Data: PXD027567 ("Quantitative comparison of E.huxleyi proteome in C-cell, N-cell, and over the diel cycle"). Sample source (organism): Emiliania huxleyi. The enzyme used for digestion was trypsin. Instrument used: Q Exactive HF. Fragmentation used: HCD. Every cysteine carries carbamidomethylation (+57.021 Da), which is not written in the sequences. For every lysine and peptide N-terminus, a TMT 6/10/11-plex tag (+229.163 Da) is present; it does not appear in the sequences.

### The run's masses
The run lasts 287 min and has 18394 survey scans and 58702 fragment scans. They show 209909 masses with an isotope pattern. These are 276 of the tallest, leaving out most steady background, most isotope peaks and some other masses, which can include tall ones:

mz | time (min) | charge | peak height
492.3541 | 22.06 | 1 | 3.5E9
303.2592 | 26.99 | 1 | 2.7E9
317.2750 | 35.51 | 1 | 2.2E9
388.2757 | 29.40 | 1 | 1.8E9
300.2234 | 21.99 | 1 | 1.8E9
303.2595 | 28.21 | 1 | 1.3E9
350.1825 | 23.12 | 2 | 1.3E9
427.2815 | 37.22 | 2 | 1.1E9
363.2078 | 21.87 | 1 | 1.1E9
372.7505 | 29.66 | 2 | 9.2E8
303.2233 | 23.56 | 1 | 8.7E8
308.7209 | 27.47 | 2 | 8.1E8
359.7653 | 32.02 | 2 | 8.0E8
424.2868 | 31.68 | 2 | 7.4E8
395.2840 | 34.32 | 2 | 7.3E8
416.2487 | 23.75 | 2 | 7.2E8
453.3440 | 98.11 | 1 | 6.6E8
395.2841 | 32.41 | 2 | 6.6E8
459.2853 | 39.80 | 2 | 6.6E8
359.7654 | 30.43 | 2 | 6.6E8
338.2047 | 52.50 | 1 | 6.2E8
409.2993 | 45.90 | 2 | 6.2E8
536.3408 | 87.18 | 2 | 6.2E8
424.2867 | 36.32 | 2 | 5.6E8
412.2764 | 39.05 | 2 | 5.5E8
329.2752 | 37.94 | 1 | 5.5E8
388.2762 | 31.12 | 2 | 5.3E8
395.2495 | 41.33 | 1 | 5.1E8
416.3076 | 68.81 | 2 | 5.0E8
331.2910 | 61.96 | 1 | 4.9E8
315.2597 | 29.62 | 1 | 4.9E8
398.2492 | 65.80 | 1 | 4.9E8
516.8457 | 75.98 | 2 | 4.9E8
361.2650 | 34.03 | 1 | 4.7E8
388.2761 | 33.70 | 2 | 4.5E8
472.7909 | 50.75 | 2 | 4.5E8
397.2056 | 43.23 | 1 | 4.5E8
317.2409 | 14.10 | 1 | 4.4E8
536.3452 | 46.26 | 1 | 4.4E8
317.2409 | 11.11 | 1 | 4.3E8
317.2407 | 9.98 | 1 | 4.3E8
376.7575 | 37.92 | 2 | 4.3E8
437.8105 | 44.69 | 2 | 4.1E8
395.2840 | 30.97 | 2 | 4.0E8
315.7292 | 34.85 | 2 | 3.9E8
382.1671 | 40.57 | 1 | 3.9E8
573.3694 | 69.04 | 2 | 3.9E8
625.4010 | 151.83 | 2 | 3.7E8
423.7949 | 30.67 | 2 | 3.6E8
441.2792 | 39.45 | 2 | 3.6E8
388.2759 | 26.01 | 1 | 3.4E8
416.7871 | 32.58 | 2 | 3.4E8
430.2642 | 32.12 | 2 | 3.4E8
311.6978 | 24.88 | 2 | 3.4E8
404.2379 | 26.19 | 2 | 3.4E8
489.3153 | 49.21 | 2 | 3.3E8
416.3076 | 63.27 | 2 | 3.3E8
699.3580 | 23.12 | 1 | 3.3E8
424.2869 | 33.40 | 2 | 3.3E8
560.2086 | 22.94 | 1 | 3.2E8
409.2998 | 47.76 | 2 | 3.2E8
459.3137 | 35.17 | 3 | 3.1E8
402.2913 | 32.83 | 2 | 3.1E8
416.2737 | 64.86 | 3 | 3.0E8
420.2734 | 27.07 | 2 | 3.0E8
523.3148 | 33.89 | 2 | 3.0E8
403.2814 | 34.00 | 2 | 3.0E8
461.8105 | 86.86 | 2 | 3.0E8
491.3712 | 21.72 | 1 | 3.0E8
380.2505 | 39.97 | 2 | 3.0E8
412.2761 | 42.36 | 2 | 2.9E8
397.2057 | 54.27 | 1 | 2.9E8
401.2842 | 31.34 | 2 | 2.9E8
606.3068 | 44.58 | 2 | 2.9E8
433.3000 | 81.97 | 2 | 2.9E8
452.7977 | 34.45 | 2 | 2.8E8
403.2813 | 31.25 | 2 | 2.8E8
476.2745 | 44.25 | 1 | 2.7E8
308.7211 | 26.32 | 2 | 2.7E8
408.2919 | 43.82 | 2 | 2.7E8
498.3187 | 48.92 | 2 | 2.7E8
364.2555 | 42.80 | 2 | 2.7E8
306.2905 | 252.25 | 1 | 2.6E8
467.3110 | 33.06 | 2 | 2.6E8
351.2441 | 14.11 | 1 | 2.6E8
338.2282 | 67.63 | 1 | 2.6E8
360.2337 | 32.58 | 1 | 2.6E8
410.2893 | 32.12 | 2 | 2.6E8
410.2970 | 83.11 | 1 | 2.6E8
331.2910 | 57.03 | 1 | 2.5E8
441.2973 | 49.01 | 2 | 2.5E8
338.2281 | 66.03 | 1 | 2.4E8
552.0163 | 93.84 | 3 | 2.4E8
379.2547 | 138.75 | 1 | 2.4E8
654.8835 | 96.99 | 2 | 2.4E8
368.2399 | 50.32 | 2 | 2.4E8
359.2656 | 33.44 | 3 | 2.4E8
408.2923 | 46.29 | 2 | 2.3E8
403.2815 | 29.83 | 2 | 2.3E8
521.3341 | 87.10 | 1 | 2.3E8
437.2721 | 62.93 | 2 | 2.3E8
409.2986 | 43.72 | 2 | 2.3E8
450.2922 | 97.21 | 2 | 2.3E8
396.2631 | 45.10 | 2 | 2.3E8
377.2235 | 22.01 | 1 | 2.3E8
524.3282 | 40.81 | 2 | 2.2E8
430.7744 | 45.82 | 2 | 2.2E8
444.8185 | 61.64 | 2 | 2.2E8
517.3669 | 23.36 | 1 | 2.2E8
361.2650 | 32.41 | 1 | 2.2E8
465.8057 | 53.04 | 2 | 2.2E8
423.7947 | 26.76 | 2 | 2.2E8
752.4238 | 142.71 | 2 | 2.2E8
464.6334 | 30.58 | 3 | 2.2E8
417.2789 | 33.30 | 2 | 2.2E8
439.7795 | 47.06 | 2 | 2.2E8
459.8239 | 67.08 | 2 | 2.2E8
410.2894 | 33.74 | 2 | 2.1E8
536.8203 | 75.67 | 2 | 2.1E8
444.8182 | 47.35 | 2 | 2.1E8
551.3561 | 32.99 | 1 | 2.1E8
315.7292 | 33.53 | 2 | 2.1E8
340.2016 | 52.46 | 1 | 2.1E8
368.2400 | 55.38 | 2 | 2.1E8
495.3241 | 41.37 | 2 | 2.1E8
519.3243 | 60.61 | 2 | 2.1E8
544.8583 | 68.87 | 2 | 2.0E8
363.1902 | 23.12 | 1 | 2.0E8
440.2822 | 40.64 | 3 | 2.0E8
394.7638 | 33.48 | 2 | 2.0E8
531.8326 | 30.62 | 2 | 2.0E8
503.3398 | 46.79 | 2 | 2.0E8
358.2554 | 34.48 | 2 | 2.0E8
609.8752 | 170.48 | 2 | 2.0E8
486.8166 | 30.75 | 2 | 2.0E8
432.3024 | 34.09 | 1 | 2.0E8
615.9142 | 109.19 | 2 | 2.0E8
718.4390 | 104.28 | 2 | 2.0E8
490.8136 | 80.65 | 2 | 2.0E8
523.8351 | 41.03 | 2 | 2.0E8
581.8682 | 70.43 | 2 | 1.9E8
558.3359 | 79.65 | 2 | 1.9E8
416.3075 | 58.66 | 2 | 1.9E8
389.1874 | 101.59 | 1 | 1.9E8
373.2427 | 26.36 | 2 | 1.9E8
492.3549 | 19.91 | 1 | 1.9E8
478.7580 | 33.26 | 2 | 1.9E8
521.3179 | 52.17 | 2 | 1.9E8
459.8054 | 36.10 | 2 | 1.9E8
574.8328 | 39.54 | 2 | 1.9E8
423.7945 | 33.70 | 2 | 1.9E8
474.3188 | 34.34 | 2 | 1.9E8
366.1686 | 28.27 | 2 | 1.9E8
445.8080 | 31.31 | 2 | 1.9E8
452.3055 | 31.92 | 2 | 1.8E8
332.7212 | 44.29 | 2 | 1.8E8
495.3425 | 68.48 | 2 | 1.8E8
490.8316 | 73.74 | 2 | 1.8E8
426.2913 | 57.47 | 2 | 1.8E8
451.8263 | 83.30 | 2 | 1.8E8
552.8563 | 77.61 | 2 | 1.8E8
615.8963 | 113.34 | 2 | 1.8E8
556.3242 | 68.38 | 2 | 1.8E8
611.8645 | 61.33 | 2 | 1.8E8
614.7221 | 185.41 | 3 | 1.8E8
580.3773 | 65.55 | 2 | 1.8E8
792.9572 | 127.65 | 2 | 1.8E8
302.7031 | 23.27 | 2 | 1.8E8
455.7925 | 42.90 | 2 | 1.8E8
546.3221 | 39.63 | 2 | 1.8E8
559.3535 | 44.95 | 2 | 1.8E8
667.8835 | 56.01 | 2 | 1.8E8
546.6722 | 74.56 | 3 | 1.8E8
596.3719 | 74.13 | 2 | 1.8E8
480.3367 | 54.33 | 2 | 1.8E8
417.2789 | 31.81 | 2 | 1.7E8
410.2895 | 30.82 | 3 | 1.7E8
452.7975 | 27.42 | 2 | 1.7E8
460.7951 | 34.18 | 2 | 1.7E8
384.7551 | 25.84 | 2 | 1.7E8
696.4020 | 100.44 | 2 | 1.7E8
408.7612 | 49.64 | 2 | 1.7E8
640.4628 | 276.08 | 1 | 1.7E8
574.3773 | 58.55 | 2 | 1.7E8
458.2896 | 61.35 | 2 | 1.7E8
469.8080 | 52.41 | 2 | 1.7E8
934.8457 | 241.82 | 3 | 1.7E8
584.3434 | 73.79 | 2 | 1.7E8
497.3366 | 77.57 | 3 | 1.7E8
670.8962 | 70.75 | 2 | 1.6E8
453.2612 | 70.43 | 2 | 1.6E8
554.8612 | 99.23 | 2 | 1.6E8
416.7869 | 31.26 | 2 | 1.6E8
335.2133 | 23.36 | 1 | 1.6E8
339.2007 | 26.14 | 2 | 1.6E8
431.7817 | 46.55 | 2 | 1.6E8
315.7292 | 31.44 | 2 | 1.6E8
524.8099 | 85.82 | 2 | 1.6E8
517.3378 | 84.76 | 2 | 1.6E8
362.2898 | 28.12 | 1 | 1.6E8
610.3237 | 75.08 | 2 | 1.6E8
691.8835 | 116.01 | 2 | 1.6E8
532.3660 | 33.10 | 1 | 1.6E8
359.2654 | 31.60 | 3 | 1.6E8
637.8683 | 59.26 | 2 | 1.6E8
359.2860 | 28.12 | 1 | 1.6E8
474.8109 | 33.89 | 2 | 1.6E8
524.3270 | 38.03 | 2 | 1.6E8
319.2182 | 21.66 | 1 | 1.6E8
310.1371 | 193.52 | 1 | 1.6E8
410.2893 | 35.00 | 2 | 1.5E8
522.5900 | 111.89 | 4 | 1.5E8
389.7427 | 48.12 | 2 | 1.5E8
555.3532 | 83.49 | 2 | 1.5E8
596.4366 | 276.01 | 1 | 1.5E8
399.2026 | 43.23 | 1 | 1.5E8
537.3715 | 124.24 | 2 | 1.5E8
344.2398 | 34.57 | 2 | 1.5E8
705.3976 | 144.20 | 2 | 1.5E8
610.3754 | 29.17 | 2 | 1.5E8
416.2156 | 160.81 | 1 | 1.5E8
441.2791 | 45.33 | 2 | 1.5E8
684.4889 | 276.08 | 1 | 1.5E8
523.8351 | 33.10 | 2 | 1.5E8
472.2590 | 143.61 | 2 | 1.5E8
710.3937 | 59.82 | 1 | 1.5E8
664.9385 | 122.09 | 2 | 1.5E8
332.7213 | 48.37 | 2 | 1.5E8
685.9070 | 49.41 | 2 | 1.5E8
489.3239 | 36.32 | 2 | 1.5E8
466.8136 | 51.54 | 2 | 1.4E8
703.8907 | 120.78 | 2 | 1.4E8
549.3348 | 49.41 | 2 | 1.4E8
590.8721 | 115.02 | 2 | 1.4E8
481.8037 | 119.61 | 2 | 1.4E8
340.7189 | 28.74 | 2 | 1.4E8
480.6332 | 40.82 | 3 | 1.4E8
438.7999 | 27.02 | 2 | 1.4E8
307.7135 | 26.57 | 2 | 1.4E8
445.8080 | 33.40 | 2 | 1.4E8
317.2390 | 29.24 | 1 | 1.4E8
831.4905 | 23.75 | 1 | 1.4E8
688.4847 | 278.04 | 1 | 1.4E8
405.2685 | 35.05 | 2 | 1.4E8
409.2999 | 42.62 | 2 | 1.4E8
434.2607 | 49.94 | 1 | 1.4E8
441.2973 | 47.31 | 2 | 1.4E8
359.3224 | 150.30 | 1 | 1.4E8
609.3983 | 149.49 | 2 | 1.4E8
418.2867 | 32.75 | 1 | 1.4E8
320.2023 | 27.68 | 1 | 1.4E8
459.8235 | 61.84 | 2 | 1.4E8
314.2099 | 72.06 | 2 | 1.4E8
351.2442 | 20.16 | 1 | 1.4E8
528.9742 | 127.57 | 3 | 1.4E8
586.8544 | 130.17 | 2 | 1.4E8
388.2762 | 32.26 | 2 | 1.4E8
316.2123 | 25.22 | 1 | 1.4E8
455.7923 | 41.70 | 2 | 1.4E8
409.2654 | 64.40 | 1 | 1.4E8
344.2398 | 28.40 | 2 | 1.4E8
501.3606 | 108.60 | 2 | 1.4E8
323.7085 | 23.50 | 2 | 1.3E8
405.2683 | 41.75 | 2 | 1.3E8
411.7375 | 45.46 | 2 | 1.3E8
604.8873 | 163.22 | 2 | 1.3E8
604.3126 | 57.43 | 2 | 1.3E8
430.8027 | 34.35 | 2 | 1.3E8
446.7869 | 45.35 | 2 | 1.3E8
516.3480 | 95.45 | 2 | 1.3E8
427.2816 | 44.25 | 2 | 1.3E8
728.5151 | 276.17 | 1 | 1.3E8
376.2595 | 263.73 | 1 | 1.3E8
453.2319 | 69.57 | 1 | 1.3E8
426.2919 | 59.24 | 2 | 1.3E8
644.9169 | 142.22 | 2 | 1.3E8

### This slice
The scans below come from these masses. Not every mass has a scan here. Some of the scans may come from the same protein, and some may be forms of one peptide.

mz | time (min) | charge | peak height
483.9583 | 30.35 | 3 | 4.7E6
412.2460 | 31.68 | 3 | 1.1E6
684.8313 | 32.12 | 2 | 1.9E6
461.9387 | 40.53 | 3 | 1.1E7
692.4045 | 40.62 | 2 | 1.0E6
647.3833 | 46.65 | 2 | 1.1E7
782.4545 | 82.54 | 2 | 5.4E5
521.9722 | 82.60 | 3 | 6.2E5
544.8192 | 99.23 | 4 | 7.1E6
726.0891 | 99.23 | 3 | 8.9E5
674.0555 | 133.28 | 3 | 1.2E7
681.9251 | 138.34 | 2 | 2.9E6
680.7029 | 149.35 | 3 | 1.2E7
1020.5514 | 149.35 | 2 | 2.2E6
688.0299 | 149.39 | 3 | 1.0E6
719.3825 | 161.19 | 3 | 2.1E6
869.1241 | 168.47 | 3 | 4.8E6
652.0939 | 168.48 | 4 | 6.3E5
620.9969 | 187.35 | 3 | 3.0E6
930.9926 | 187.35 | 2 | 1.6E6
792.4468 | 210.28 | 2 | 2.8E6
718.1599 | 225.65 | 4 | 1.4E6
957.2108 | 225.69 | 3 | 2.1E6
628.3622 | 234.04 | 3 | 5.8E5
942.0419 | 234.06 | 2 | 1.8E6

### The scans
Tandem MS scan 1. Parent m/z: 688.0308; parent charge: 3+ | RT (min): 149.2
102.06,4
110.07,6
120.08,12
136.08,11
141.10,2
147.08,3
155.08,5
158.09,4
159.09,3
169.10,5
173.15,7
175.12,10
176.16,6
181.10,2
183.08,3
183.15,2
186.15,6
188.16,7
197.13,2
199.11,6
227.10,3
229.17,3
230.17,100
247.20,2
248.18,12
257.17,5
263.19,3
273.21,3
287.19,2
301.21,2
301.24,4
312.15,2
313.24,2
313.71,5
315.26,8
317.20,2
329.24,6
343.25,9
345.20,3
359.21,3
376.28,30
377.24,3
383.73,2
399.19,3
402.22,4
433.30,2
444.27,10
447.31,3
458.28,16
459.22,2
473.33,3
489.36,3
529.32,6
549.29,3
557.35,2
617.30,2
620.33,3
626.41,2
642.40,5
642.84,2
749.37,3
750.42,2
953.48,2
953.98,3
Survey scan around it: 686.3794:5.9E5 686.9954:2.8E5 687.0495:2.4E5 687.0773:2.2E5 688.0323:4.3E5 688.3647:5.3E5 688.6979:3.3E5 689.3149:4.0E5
Matched peaks:
376.28 y1
750.42 y5
343.25 b1
458.28 b2
529.32 b3
642.40 b4
315.26 a1
102.06 E immonium
136.08 Y immonium
230.17 whole tag
Putative IDs:
1) LDALYGTPTEASSEK, carrying a sodium ion in place of a proton (+21.982 Da) at an undetermined site | 40%
2) another sequence or form | 60%
Source protein: Large ribosomal subunit protein uL4 C-terminal domain-containing protein (EHUX00137_LOCUS35059, A0A7S3TA72), if the peptide is right

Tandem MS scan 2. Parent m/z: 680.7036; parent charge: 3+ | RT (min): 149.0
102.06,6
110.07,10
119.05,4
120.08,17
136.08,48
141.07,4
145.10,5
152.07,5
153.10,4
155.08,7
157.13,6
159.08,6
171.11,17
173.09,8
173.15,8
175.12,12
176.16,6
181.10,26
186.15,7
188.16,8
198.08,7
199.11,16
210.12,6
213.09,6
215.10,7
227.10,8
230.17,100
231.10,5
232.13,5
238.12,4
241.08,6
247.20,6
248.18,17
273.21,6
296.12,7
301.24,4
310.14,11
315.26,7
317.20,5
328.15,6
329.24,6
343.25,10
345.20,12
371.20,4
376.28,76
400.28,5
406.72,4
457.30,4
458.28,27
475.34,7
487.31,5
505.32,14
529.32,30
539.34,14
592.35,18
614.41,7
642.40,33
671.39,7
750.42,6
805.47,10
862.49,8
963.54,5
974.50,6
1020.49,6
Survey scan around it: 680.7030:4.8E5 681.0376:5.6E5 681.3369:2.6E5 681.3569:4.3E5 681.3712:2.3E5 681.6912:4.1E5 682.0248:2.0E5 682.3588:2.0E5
Matched peaks:
376.28 y1
505.32 y2
592.35 y3
750.42 y5
343.25 b1
458.28 b2
529.32 b3
642.40 b4
805.47 b5
862.49 b6
963.54 b7
487.31 y2-H2O
315.26 a1
614.41 a4
310.14 internal PTE-H2O
328.15 internal PTE
102.06 E immonium
136.08 Y immonium
230.17 whole tag
Putative IDs:
1) LDALYGTPTEASSEK | 99%
Source protein: Large ribosomal subunit protein uL4 C-terminal domain-containing protein (EHUX00137_LOCUS35059, A0A7S3TA72)

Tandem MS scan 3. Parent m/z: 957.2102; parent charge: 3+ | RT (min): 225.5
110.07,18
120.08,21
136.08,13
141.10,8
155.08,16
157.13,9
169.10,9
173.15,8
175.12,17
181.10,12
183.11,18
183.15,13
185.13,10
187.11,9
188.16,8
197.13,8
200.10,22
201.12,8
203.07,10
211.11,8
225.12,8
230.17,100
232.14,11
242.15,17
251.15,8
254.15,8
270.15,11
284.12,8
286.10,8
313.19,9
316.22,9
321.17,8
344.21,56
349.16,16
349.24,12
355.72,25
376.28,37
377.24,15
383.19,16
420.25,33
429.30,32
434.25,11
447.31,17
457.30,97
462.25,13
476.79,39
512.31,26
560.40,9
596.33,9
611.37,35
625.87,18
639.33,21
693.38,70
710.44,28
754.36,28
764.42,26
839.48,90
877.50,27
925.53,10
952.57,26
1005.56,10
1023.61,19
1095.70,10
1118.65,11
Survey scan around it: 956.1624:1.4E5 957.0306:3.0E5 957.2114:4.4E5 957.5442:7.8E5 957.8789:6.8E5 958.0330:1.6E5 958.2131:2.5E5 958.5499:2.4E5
Matched peaks:
175.12 y1
232.14 y2
596.33 y6
693.38 y7
764.42 y8
877.50 y9
1005.56 y10
1118.65 y11
344.21 b1
457.30 b2
611.37 b4
710.44 b5
839.48 b6
952.57 b7
1023.61 b8
316.22 a1
429.30 a2
141.10 internal AP-CO
155.08 internal PG
157.13 internal LA-CO
169.10 internal AP
183.11 internal SL-H2O
185.13 internal LA
187.11 internal SV
200.10 internal AQ
201.12 internal SL
203.07 internal DS
242.15 internal LQ
251.15 internal HL
254.15 internal PGV
313.19 internal LAQ
349.16 internal PGGH
383.19 internal PGVE
462.25 internal PGGHL
110.07 H immonium
230.17 whole tag
Putative IDs:
1) NIPGVELAQVDSLSVLQLAPGGHLGR | 99%
Source protein: Large ribosomal subunit protein uL4 C-terminal domain-containing protein (EHUX00137_LOCUS35059, A0A7S3TA72)

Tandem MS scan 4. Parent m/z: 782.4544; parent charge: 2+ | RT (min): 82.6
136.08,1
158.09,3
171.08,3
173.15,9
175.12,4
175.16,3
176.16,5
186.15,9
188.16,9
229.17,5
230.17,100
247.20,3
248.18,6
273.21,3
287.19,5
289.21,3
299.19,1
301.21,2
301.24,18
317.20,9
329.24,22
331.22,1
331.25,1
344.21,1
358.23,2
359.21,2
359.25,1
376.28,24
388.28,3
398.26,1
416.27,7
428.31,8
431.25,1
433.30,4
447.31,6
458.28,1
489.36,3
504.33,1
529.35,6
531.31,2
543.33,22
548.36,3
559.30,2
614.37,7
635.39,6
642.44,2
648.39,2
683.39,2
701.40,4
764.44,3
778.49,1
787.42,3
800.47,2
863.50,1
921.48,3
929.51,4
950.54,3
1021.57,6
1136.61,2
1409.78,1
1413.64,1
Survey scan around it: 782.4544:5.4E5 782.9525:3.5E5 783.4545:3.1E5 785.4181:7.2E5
Matched peaks:
376.28 y1
447.31 y2
548.36 y3
635.39 y4
764.44 y5
863.50 y6
950.54 y7
1021.57 y8
1136.61 y9
329.24 b1
428.31 b2
543.33 b3
614.37 b4
701.40 b5
800.47 b6
929.51 b7
359.25 y1-NH3
683.39 b5-H2O
301.24 a1
230.17 whole tag
Putative IDs:
1) VVDASVESTAK | 99%
Source protein: Large ribosomal subunit protein uL4 C-terminal domain-containing protein (EHUX00137_LOCUS35059, A0A7S3TA72)

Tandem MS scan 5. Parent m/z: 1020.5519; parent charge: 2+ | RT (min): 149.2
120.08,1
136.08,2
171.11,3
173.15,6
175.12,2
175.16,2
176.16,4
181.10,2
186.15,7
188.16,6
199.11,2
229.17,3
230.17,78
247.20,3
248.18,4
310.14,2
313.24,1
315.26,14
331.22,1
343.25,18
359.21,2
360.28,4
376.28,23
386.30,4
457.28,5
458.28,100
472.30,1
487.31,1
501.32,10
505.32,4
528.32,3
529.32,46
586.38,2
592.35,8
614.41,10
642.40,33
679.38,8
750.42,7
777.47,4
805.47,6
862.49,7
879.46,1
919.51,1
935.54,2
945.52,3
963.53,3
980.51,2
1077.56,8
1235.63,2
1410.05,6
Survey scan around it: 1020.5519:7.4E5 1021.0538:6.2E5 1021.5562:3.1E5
The same neutral mass as scan 2, in a different charge state and at about the same time. The peaks in common include scan 2's b4, b5, b6, b7, y1, y2, y3 and y5.
Matched peaks:
376.28 y1
505.32 y2
592.35 y3
679.38 y4
750.42 y5
879.46 y6
980.51 y7
1077.56 y8
1235.63 y10
343.25 b1
458.28 b2
529.32 b3
642.40 b4
805.47 b5
862.49 b6
963.53 b7
487.31 y2-H2O
945.52 b7-H2O
315.26 a1
501.32 a3
614.41 a4
777.47 a5
935.54 a7
171.11 internal TP-CO
181.10 internal TP-H2O
199.11 internal TP
136.08 Y immonium
230.17 whole tag
Putative IDs:
1) LDALYGTPTEASSEK | 99%
Source protein: Large ribosomal subunit protein uL4 C-terminal domain-containing protein (EHUX00137_LOCUS35059, A0A7S3TA72)

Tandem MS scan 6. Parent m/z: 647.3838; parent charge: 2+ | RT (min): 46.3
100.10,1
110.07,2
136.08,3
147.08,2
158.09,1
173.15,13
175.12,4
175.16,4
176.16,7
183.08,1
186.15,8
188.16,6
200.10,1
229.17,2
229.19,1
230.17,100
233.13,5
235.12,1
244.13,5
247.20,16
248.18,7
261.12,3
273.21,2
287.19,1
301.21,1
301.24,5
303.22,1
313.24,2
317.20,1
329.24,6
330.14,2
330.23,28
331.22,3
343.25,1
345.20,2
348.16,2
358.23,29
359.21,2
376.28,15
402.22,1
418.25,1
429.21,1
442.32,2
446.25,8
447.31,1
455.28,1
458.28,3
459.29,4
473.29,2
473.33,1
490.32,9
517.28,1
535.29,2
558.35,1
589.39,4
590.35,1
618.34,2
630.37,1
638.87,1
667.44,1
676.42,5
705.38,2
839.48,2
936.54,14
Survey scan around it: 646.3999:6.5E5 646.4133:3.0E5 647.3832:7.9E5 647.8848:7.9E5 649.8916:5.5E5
Matched peaks:
376.28 y1
490.32 y2
589.39 y3
676.42 y4
839.48 y5
936.54 y6
358.23 b1
455.28 b2
618.34 b3
705.38 b4
473.29 y2-NH3
330.23 a1
590.35 a3
638.87 p-NH3^2
330.14 internal PYS-H2O
348.16 internal PYS
136.08 Y immonium
230.17 whole tag
Putative IDs:
1) QPYSVNK | 99%
Source protein: Large ribosomal subunit protein uL4 C-terminal domain-containing protein (EHUX00137_LOCUS35059, A0A7S3TA72)

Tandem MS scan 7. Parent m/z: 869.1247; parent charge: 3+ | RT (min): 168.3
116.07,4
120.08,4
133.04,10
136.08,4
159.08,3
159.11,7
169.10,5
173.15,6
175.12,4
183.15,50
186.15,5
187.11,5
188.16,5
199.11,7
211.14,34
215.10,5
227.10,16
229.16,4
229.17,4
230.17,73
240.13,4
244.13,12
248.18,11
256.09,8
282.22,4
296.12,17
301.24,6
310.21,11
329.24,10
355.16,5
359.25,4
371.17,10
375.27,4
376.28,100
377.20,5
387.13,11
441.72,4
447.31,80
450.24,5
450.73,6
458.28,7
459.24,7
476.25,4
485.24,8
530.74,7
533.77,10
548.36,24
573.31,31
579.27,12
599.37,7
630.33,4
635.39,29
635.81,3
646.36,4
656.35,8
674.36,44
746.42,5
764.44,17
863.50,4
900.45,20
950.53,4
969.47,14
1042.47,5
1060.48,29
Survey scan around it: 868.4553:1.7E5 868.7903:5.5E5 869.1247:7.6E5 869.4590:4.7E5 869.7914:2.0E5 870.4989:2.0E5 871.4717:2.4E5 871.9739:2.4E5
Matched peaks:
376.28 y1
447.31 y2
548.36 y3
635.39 y4
764.44 y5
863.50 y6
950.53 y7
329.24 b1
458.28 b2
573.31 b3
674.36 b4
900.45 b6
1060.48 b7
359.25 y1-NH3
746.42 y5-H2O
656.35 b4-H2O
1042.47 b7-H2O
301.24 a1
646.36 a4
159.08 internal AS
159.11 internal SV-CO
169.10 internal SV-H2O
183.15 internal PL-CO
187.11 internal SV
199.11 internal TP
211.14 internal PL
215.10 internal VD
227.10 internal PE
310.21 internal PLV
371.17 internal CPL
387.13 internal PEC
133.04 C(cam) immonium
230.17 whole tag
Putative IDs:
1) VEDTPECPLVVDASVESTAK with an M+1 precursor | 99%
Source protein: Large ribosomal subunit protein uL4 C-terminal domain-containing protein (EHUX00137_LOCUS35059, A0A7S3TA72)

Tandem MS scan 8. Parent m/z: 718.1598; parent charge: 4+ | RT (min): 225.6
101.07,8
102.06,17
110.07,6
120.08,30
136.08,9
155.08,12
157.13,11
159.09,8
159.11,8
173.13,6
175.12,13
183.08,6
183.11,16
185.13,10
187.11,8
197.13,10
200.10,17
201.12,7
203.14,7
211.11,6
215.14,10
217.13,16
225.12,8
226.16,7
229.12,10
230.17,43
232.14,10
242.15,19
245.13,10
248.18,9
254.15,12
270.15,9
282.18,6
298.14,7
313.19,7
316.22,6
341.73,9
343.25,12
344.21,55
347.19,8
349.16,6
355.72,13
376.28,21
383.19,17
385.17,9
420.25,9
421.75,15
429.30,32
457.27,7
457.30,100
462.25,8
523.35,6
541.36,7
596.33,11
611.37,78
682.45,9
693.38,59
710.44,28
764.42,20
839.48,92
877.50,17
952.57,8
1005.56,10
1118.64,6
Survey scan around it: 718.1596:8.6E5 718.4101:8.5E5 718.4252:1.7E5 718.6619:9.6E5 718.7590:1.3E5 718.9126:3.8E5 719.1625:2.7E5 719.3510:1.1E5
Same neutral mass as scan 3, at another charge and at about the same time. The peaks in common include scan 3's y1, y2, y6, y7, y8, y9, y10 and y11.
Matched peaks:
175.12 y1
232.14 y2
596.33 y6
693.38 y7
347.19 y7^2
764.42 y8
877.50 y9
1005.56 y10
1118.64 y11
344.21 b1
457.30 b2
611.37 b4
710.44 b5
839.48 b6
952.57 b7
316.22 a1
429.30 a2
682.45 a5
155.08 internal PG
157.13 internal LA-CO
159.11 internal SV-CO
173.13 internal SL-CO
183.11 internal SL-H2O
185.13 internal LA
187.11 internal SV
200.10 internal AQ
201.12 internal SL
211.11 internal VE-H2O
229.12 internal VE
242.15 internal LQ
254.15 internal PGV
282.18 internal LAP
313.19 internal LAQ
349.16 internal PGGH
383.19 internal PGVE
462.25 internal PGGHL
101.07 Q immonium
102.06 E immonium
110.07 H immonium
230.17 whole tag
Putative IDs:
1) NIPGVELAQVDSLSVLQLAPGGHLGR | 99%
Source protein: Large ribosomal subunit protein uL4 C-terminal domain-containing protein (EHUX00137_LOCUS35059, A0A7S3TA72)

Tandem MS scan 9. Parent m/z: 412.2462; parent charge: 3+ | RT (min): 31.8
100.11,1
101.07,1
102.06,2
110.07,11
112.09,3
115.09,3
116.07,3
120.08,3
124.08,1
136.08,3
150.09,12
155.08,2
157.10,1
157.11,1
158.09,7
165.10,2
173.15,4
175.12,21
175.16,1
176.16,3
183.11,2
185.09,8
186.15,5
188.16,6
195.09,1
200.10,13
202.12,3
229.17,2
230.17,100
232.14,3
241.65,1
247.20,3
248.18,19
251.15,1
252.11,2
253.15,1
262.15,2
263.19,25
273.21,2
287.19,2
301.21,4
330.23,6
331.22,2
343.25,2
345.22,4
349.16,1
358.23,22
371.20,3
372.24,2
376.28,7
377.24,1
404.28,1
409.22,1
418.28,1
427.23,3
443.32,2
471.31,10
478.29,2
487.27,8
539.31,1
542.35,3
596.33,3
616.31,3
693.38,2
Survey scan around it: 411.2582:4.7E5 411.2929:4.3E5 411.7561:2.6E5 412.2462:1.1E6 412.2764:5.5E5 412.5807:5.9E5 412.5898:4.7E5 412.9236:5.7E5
Compared with scan 3, this peptide measures about 1634.89 Da lighter. Recurring here: that scan's y1, y2, y6 and y7.
Matched peaks:
175.12 y1
232.14 y2
345.22 y3
241.65 y4^2
539.31 y5
596.33 y6
693.38 y7
358.23 b1
471.31 b2
542.35 b3
157.11 y1-H2O
158.09 y1-NH3
330.23 a1
443.32 a2
252.11 internal GGH
349.16 internal PGGH
101.07 Q immonium
110.07 H immonium
112.09 R-NH3 immonium
230.17 whole tag
Putative IDs:
1) QLAPGGHLGR | 99%
Source protein: Large ribosomal subunit protein uL4 C-terminal domain-containing protein (EHUX00137_LOCUS35059, A0A7S3TA72)

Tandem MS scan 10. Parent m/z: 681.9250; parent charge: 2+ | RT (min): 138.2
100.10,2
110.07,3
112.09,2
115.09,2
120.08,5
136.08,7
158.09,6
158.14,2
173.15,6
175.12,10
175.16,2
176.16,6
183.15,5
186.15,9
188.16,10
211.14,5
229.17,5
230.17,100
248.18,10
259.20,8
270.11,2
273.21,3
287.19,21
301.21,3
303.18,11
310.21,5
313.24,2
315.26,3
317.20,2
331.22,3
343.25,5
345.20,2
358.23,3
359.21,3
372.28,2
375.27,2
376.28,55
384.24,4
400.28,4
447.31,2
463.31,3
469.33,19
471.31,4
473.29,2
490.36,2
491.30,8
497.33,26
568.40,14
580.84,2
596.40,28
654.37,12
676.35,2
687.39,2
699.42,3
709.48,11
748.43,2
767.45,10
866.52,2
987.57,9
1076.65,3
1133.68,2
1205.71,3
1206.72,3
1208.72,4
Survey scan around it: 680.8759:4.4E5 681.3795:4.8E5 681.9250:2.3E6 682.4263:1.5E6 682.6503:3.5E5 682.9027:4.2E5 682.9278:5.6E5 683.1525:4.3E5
Matched peaks:
376.28 y1
491.30 y2
654.37 y3
767.45 y4
866.52 y5
1076.65 y7
287.19 b1
384.24 b2
497.33 b3
596.40 b4
709.48 b5
987.57 b7
473.29 y2-H2O
259.20 a1
469.33 a3
568.40 a4
183.15 internal PL-CO
211.14 internal PL
310.21 internal PLV
136.08 Y immonium
230.17 whole tag
Putative IDs:
1) GPLVIYDK | 99%
Source protein: Large ribosomal subunit protein uL4 C-terminal domain-containing protein (EHUX00137_LOCUS35059, A0A7S3TA72)

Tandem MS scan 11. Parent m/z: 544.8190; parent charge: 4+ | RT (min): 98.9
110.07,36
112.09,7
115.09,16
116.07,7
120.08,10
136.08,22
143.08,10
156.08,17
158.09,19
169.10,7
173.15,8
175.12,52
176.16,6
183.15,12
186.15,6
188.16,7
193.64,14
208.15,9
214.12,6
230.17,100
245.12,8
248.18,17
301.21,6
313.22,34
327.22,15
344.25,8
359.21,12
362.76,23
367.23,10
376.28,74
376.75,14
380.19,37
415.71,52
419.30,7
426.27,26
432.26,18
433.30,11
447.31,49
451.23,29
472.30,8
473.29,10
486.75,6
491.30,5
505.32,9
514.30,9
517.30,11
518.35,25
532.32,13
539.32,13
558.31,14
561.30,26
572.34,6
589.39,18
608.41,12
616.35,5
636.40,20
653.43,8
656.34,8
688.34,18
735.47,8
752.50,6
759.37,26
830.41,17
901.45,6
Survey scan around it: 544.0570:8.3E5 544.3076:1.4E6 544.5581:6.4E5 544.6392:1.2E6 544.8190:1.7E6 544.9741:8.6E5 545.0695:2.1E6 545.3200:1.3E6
Matched peaks:
175.12 y1
432.26 y4
561.30 y5
517.30 y7^2
656.34 y9^2
193.64 b1^2
653.43 b4
327.22 b4^2
752.50 b5
376.75 b5^2
433.30 b6^2
572.34 b8^2
539.32 b10^3
158.09 y1-NH3
245.12 y2-NH3
426.27 b2-NH3
636.40 b4-NH3
735.47 b5-NH3
112.09 R-NH3 immonium
136.08 Y immonium
230.17 whole tag
Putative IDs:
1) RGPLVIYDKDEGISR | 99%
Source protein: Large ribosomal subunit protein uL4 C-terminal domain-containing protein (EHUX00137_LOCUS35059, A0A7S3TA72)

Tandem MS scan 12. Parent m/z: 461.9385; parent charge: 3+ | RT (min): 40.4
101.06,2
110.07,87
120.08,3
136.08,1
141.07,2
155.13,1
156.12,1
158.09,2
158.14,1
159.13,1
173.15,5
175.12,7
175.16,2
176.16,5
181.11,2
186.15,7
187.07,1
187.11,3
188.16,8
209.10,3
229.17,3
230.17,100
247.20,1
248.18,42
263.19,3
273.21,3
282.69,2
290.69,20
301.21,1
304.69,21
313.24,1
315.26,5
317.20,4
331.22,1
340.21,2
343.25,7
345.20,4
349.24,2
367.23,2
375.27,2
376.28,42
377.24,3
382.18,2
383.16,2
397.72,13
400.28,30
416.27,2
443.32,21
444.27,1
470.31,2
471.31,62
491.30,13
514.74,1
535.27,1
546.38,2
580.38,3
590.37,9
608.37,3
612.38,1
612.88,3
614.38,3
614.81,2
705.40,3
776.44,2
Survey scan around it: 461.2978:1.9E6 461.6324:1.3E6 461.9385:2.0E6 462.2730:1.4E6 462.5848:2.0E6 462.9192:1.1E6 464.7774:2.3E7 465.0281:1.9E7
Matched peaks:
376.28 y1
491.30 y2
590.37 y3
705.40 y4
776.44 y5
343.25 b1
400.28 b2
471.31 b3
608.37 b4
304.69 b4^2
340.21 b5^2
397.72 b6^2
315.26 a1
443.32 a3
580.38 a4
181.11 internal AH-CO
187.07 internal AD
209.10 internal AH
110.07 H immonium
230.17 whole tag
Putative IDs:
1) IGAHADVDK | 99%
Source protein: Large ribosomal subunit protein uL4 C-terminal domain-containing protein (EHUX00137_LOCUS35059, A0A7S3TA72)

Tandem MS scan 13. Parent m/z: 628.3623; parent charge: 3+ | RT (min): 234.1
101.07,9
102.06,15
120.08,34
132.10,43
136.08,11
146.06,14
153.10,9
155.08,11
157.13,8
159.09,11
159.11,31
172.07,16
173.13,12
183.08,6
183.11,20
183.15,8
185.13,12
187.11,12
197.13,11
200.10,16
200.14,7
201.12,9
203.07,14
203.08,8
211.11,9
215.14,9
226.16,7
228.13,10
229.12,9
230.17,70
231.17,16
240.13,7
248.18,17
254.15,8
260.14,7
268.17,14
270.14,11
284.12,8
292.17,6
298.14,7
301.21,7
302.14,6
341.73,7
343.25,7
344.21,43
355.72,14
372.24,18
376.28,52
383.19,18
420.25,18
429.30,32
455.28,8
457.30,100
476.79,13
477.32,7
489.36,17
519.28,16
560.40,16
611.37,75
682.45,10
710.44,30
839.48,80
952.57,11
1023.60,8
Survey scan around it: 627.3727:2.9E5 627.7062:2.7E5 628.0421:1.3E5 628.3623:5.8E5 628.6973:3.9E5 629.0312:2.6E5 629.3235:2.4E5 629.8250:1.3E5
Relative to scan 3, this peptide measures about 986.54 Da lighter. The peaks in common include that scan's b1, b2, b4, b5, b6, b7 and b8. Shifted by that mass: scan 3's y11 to 132.10 (y1 here).
Matched peaks:
132.10 y1
231.17 y2
344.21 b1
457.30 b2
611.37 b4
710.44 b5
839.48 b6
952.57 b7
1023.60 b8
429.30 a2
682.45 a5
254.15 internal PGV
268.17 internal IPG
284.12 internal VDS-H2O
302.14 internal VDS
383.19 internal PGVE
101.07 Q immonium
102.06 E immonium
230.17 whole tag
Putative IDs:
1) NIPGVELAQVDSLSVL | 99%
Source protein: Large ribosomal subunit protein uL4 C-terminal domain-containing protein (EHUX00137_LOCUS35059, A0A7S3TA72)

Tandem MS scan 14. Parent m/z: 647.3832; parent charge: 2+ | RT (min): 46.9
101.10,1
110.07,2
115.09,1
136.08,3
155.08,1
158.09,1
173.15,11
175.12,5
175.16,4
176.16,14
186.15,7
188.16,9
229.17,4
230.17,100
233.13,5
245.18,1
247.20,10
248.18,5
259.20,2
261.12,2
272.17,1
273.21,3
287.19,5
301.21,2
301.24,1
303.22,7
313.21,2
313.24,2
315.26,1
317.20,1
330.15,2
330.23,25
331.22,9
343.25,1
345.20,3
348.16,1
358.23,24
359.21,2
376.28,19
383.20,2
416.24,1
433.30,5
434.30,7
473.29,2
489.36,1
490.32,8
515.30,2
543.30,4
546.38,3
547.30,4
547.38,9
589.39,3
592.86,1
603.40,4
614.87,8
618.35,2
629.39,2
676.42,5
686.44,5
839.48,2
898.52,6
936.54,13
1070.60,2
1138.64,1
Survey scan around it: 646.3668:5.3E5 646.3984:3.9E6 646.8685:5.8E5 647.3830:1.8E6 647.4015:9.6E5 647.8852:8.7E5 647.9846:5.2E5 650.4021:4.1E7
Same precursor as scan 6. Recurring here: that scan's b1, b3, y1, y2, y3, y4, y5 and y6.
Matched peaks:
376.28 y1
490.32 y2
589.39 y3
676.42 y4
839.48 y5
936.54 y6
358.23 b1
618.35 b3
473.29 y2-NH3
330.23 a1
330.15 internal PYS-H2O
348.16 internal PYS
136.08 Y immonium
230.17 whole tag
Putative IDs:
1) QPYSVNK | 99%
Source protein: Large ribosomal subunit protein uL4 C-terminal domain-containing protein (EHUX00137_LOCUS35059, A0A7S3TA72)

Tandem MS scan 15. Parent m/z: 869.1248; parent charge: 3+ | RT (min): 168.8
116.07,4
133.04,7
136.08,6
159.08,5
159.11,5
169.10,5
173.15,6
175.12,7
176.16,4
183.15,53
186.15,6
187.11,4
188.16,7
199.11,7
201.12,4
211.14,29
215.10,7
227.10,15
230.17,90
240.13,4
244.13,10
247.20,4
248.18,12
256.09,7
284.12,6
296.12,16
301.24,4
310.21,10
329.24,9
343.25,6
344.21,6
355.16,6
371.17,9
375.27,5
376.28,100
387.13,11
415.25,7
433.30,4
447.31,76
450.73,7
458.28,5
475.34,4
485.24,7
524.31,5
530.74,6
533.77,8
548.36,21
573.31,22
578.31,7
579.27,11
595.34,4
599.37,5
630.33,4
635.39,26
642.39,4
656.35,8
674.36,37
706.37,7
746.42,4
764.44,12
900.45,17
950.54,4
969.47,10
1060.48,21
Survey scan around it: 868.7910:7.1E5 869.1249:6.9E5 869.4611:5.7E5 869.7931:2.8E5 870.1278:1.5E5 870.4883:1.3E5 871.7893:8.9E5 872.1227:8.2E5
Matched peaks:
376.28 y1
447.31 y2
548.36 y3
635.39 y4
764.44 y5
950.54 y7
329.24 b1
458.28 b2
573.31 b3
674.36 b4
900.45 b6
1060.48 b7
746.42 y5-H2O
656.35 b4-H2O
301.24 a1
159.08 internal AS
159.11 internal SV-CO
169.10 internal SV-H2O
183.15 internal PL-CO
187.11 internal SV
199.11 internal TP
211.14 internal PL
215.10 internal VD
227.10 internal PE
310.21 internal PLV
371.17 internal CPL
387.13 internal PEC
524.31 internal PLVVD
133.04 C(cam) immonium
230.17 whole tag
Putative IDs:
1) VEDTPECPLVVDASVESTAK with an M+1 precursor | 99%
Source protein: Large ribosomal subunit protein uL4 C-terminal domain-containing protein (EHUX00137_LOCUS35059, A0A7S3TA72)

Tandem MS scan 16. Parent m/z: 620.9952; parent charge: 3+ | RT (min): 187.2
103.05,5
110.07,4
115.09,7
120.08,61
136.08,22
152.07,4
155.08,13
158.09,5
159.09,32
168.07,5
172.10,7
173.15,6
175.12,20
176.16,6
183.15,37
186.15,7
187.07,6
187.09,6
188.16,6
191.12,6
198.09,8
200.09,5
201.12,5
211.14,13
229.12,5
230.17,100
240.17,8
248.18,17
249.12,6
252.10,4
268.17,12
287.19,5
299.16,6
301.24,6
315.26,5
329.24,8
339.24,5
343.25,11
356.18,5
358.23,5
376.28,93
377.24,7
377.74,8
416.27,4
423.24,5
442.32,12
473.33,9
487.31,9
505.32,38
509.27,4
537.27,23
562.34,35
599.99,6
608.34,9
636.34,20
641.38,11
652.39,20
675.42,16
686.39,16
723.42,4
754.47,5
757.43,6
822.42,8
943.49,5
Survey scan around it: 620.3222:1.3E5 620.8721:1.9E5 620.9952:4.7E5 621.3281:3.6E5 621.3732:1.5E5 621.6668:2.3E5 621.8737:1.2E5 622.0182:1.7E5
Matched peaks:
376.28 y1
505.32 y2
652.39 y3
723.42 y4
377.24 b1
537.27 b2
636.34 b3
822.42 b4
487.31 y2-H2O
509.27 a2
608.34 a3
120.08 F immonium
159.09 W immonium
230.17 whole tag
Putative IDs:
1) FCVWTQSAFEK | 95%
Source protein: Large ribosomal subunit protein uL4 C-terminal domain-containing protein (EHUX00137_LOCUS35059, A0A7S3TA72)

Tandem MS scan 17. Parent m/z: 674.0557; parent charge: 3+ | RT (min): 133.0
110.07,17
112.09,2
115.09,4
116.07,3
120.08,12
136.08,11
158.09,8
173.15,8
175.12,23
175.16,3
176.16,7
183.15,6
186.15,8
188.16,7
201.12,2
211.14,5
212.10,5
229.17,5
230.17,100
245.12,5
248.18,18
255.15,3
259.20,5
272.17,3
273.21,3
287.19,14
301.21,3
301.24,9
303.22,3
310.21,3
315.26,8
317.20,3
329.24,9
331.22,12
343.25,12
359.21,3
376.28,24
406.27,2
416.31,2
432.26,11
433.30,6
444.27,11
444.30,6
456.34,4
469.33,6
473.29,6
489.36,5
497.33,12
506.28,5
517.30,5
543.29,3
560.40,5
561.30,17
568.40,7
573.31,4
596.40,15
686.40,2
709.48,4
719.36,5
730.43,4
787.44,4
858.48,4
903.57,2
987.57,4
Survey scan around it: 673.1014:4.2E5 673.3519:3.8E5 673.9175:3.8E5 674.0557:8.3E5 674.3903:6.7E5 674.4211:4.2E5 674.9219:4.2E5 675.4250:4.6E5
Relative to scan 11, this peptide measures about 156.10 Da lighter. Recurring here: scan 11's y1, y4, y5 and y7^2. Shifted by that mass: that scan's b4 to 497.33 (b3 here), b5 to 596.40 (b4 here).
Matched peaks:
175.12 y1
432.26 y4
561.30 y5
517.30 y7^2
287.19 b1
497.33 b3
596.40 b4
709.48 b5
987.57 b7
730.43 b9^2
158.09 y1-NH3
245.12 y2-NH3
543.29 y5-H2O
858.48 y13-H2O^2
259.20 a1
469.33 a3
568.40 a4
310.21 internal PLV
112.09 R-NH3 immonium
136.08 Y immonium
230.17 whole tag
Putative IDs:
1) GPLVIYDKDEGISR | 99%
Source protein: Large ribosomal subunit protein uL4 C-terminal domain-containing protein (EHUX00137_LOCUS35059, A0A7S3TA72)

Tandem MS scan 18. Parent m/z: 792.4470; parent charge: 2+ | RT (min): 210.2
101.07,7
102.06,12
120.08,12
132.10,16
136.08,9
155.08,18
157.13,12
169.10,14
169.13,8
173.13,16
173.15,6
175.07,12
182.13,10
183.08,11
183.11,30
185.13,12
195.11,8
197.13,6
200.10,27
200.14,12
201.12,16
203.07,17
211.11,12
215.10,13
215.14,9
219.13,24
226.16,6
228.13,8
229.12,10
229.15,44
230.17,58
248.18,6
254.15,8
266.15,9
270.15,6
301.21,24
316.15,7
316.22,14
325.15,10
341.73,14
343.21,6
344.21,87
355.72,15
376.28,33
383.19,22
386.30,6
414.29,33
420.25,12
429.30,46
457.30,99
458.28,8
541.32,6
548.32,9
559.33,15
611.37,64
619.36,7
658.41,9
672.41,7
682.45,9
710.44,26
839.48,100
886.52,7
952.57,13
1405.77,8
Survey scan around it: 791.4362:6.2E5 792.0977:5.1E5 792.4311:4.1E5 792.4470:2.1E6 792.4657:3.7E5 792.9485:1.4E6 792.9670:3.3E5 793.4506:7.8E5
Against scan 13, the neutral mass is about 299.19 Da lighter. Recurring here: that scan's b1, b2, b4, b5, b6, b7 and y1.
Matched peaks:
132.10 y1
219.13 y2
344.21 b1
457.30 b2
611.37 b4
710.44 b5
839.48 b6
952.57 b7
201.12 y2-H2O
316.15 y3-H2O
316.22 a1
429.30 a2
682.45 a5
155.08 internal PG
157.13 internal LA-CO
175.07 internal DS-CO
185.13 internal LA
200.10 internal AQ
200.14 internal QV-CO
203.07 internal DS
211.11 internal VE-H2O
215.10 internal VD
228.13 internal QV
229.12 internal VE
254.15 internal PGV
383.19 internal PGVE
101.07 Q immonium
102.06 E immonium
230.17 whole tag
Putative IDs:
1) NIPGVELAQVDSL | 99%
Source protein: Large ribosomal subunit protein uL4 C-terminal domain-containing protein (EHUX00137_LOCUS35059, A0A7S3TA72)

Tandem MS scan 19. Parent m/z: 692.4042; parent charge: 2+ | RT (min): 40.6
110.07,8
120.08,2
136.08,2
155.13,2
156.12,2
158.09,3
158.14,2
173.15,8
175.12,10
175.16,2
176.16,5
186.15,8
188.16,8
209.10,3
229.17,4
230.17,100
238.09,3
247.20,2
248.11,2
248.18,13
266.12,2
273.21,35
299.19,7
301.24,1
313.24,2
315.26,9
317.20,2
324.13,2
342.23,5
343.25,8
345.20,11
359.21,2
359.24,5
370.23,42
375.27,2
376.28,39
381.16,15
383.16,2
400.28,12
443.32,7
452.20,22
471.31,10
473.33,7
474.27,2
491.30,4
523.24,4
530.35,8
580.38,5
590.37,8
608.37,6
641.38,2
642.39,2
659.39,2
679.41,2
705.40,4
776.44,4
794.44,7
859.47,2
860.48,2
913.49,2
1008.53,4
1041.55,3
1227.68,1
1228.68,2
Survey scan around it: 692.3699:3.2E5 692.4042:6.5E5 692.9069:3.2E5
Same neutral mass as scan 12, at another charge and at about the same time. The peaks in common include that scan's b2, b3, b4, y1, y2, y3, y4 and y5.
Matched peaks:
376.28 y1
491.30 y2
590.37 y3
705.40 y4
776.44 y5
913.49 y6
1041.55 y8
343.25 b1
400.28 b2
471.31 b3
608.37 b4
679.41 b5
794.44 b6
1008.53 b8
315.26 a1
443.32 a3
580.38 a4
266.12 internal GAH
324.13 internal HAD
110.07 H immonium
230.17 whole tag
Putative IDs:
1) IGAHADVDK | 99%
Source protein: Large ribosomal subunit protein uL4 C-terminal domain-containing protein (EHUX00137_LOCUS35059, A0A7S3TA72)

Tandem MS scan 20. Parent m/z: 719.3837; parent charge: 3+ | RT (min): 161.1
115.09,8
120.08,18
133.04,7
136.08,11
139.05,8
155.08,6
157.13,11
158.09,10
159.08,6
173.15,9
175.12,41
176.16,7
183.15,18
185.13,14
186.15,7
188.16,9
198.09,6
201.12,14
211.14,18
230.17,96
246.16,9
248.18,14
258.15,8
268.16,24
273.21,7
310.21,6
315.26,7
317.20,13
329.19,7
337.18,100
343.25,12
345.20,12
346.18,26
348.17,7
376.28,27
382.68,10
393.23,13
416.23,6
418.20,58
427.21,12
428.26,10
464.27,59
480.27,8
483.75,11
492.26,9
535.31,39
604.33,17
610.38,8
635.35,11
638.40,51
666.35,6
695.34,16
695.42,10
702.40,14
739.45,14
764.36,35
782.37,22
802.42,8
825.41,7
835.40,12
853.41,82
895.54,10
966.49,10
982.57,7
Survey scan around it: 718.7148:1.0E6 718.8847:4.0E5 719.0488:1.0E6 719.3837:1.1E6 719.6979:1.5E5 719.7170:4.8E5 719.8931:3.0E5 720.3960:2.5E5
Matched peaks:
175.12 y1
246.16 y2
492.26 y4
702.40 y6
480.27 y9^2
393.23 b1
464.27 b2
535.31 b3
695.34 b4
782.37 b5
853.41 b6
966.49 b7
158.09 y1-NH3
329.19 y3-CH4SO
428.26 y4-CH4SO
638.40 y6-CH4SO
739.45 y7-CH4SO
895.54 y9-CH4SO
982.57 y10-CH4SO
764.36 b5-H2O
835.40 b6-H2O
825.41 a6
258.15 internal GVT
310.21 internal PLV
133.04 C(cam) immonium
136.08 Y immonium
230.17 whole tag
Putative IDs:
1) YAACSAIAASGVTPLVM(ox)AR with an M+2 precursor | 99%
Source protein: Large ribosomal subunit protein uL4 C-terminal domain-containing protein (EHUX00137_LOCUS35059, A0A7S3TA72)

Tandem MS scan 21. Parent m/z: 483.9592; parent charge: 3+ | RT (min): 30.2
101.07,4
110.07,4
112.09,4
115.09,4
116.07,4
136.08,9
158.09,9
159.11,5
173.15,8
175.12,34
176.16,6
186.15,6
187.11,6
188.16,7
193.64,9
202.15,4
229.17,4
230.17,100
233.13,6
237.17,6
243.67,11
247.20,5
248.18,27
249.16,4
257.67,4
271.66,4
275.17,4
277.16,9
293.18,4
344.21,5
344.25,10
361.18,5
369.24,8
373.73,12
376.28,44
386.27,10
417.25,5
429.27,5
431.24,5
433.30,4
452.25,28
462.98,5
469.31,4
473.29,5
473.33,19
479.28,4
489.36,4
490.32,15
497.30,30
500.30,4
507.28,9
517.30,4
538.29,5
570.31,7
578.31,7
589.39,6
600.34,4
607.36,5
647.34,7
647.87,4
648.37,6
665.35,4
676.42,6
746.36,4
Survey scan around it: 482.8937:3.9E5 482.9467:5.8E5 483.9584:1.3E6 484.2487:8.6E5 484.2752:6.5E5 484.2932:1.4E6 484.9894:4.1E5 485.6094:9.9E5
Relative to scan 6, this peptide measures about 156.10 Da heavier. Recurring here: that scan's y1, y2, y3 and y4.
Matched peaks:
376.28 y1
490.32 y2
589.39 y3
676.42 y4
386.27 b1
193.64 b1^2
257.67 b2^2
431.24 b5^2
473.29 y2-NH3
497.30 b2-NH3
249.16 b2-NH3^2
101.07 Q immonium
112.09 R-NH3 immonium
136.08 Y immonium
230.17 whole tag
Putative IDs:
1) RQPYSVNK | 99%
Source protein: Large ribosomal subunit protein uL4 C-terminal domain-containing protein (EHUX00137_LOCUS35059, A0A7S3TA72)

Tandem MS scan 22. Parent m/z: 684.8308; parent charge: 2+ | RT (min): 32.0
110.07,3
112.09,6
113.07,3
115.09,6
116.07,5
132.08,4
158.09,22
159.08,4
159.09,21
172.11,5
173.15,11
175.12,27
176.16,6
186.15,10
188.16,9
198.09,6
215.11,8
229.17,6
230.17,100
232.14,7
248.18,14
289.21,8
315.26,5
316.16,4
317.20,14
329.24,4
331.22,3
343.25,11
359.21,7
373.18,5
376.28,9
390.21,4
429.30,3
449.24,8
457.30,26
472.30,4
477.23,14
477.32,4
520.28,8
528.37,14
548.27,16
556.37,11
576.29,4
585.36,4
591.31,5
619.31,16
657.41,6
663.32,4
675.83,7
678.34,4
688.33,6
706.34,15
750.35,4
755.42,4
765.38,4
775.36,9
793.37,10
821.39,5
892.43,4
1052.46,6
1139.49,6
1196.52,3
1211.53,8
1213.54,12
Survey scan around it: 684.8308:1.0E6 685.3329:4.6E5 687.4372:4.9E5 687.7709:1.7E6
Matched peaks:
175.12 y1
232.14 y2
390.21 y4
576.29 y5
663.32 y6
750.35 y7
821.39 y8
892.43 y9
1052.46 y10
317.20 b1
477.23 b2
548.27 b3
619.31 b4
706.34 b5
793.37 b6
158.09 y1-NH3
215.11 y2-NH3
316.16 y3-NH3
373.18 y4-NH3
688.33 b5-H2O
775.36 b6-H2O
289.21 a1
449.24 a2
520.28 a3
591.31 a4
678.34 a5
765.38 a6
675.83 p-H2O^2
159.08 internal AS
112.09 R-NH3 immonium
159.09 W immonium
230.17 whole tag
Putative IDs:
1) SCAASSWGTGR | 99%
Source protein: Large ribosomal subunit protein uL4 C-terminal domain-containing protein (EHUX00137_LOCUS35059, A0A7S3TA72)

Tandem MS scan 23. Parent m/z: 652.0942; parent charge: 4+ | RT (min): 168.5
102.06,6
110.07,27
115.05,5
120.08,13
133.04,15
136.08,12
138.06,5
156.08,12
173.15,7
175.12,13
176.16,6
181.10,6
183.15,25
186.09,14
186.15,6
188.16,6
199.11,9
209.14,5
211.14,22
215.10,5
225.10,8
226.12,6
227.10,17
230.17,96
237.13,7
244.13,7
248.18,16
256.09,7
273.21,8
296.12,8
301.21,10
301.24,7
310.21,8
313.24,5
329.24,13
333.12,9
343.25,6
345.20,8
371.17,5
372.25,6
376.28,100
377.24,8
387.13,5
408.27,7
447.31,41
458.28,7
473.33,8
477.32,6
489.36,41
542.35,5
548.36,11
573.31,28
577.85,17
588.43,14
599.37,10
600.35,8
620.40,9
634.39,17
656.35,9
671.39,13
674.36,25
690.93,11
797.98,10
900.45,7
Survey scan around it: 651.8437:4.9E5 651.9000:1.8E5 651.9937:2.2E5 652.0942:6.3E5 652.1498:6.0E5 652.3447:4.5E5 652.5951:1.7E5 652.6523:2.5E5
Matched peaks:
376.28 y1
447.31 y2
548.36 y3
329.24 b1
458.28 b2
573.31 b3
674.36 b4
900.45 b6
656.35 b4-H2O
301.24 a1
310.21 internal PLV
371.17 internal CPL
387.13 internal PEC
102.06 E immonium
133.04 C(cam) immonium
230.17 whole tag
Putative IDs:
1) VEDTPECPLVVDASVESTAK with an M+1 precursor | 90%
Source protein: Large ribosomal subunit protein uL4 C-terminal domain-containing protein (EHUX00137_LOCUS35059, A0A7S3TA72)

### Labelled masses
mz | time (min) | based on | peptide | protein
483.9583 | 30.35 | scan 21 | RQPYSVNK | Large ribosomal subunit protein uL4 C-terminal domain-containing protein (A0A7S3TA72)
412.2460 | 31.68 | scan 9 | QLAPGGHLGR | Large ribosomal subunit protein uL4 C-terminal domain-containing protein (A0A7S3TA72)
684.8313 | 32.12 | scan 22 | SCAASSWGTGR | Large ribosomal subunit protein uL4 C-terminal domain-containing protein (A0A7S3TA72)
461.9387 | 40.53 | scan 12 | IGAHADVDK | Large ribosomal subunit protein uL4 C-terminal domain-containing protein (A0A7S3TA72)
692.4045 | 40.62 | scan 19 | IGAHADVDK | Large ribosomal subunit protein uL4 C-terminal domain-containing protein (A0A7S3TA72)
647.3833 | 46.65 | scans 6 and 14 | QPYSVNK | Large ribosomal subunit protein uL4 C-terminal domain-containing protein (A0A7S3TA72)
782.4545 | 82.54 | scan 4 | VVDASVESTAK | Large ribosomal subunit protein uL4 C-terminal domain-containing protein (A0A7S3TA72)
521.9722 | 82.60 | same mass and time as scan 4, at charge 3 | VVDASVESTAK | Large ribosomal subunit protein uL4 C-terminal domain-containing protein (A0A7S3TA72)
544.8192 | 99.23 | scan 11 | RGPLVIYDKDEGISR | Large ribosomal subunit protein uL4 C-terminal domain-containing protein (A0A7S3TA72)
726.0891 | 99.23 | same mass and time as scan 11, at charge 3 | RGPLVIYDKDEGISR | Large ribosomal subunit protein uL4 C-terminal domain-containing protein (A0A7S3TA72)
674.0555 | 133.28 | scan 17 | GPLVIYDKDEGISR | Large ribosomal subunit protein uL4 C-terminal domain-containing protein (A0A7S3TA72)
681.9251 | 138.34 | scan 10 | GPLVIYDK | Large ribosomal subunit protein uL4 C-terminal domain-containing protein (A0A7S3TA72)
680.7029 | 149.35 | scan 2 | LDALYGTPTEASSEK | Large ribosomal subunit protein uL4 C-terminal domain-containing protein (A0A7S3TA72)
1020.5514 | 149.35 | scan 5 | LDALYGTPTEASSEK | Large ribosomal subunit protein uL4 C-terminal domain-containing protein (A0A7S3TA72)
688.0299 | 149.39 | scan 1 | LDALYGTPTEASSEK with a sodium ion in place of a proton (+21.982 Da) (unlocalised) (only a guess) | Large ribosomal subunit protein uL4 C-terminal domain-containing protein (A0A7S3TA72), if the peptide is right
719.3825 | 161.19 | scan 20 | YAACSAIAASGVTPLVM(ox)AR with an M+2 precursor | Large ribosomal subunit protein uL4 C-terminal domain-containing protein (A0A7S3TA72)
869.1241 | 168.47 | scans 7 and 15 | VEDTPECPLVVDASVESTAK with an M+1 precursor | Large ribosomal subunit protein uL4 C-terminal domain-containing protein (A0A7S3TA72)
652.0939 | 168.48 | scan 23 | VEDTPECPLVVDASVESTAK with an M+1 precursor | Large ribosomal subunit protein uL4 C-terminal domain-containing protein (A0A7S3TA72)
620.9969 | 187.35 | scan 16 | FCVWTQSAFEK | Large ribosomal subunit protein uL4 C-terminal domain-containing protein (A0A7S3TA72)
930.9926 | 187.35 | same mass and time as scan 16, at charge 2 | FCVWTQSAFEK | Large ribosomal subunit protein uL4 C-terminal domain-containing protein (A0A7S3TA72)
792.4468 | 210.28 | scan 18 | NIPGVELAQVDSL | Large ribosomal subunit protein uL4 C-terminal domain-containing protein (A0A7S3TA72)
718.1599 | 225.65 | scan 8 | NIPGVELAQVDSLSVLQLAPGGHLGR | Large ribosomal subunit protein uL4 C-terminal domain-containing protein (A0A7S3TA72)
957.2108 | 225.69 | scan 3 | NIPGVELAQVDSLSVLQLAPGGHLGR | Large ribosomal subunit protein uL4 C-terminal domain-containing protein (A0A7S3TA72)
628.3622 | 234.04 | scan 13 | NIPGVELAQVDSLSVL | Large ribosomal subunit protein uL4 C-terminal domain-containing protein (A0A7S3TA72)
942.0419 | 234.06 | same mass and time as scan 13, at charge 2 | NIPGVELAQVDSLSVL | Large ribosomal subunit protein uL4 C-terminal domain-containing protein (A0A7S3TA72)

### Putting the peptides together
- Scans 2, 3, 4, 5, 6, 7, 8, 9, 10, 11, 12, 13, 14, 15, 16, 17, 18, 19, 20, 21, 22 and 23: 16 peptides of Large ribosomal subunit protein uL4 C-terminal domain-containing protein (EHUX00137_LOCUS35059, A0A7S3TA72). These scans cover residues 54-61, 66-76, 127-145, 149-168, 179-187, 210-224 and 228-279 of its 378 residues. Scan 1 may belong here too.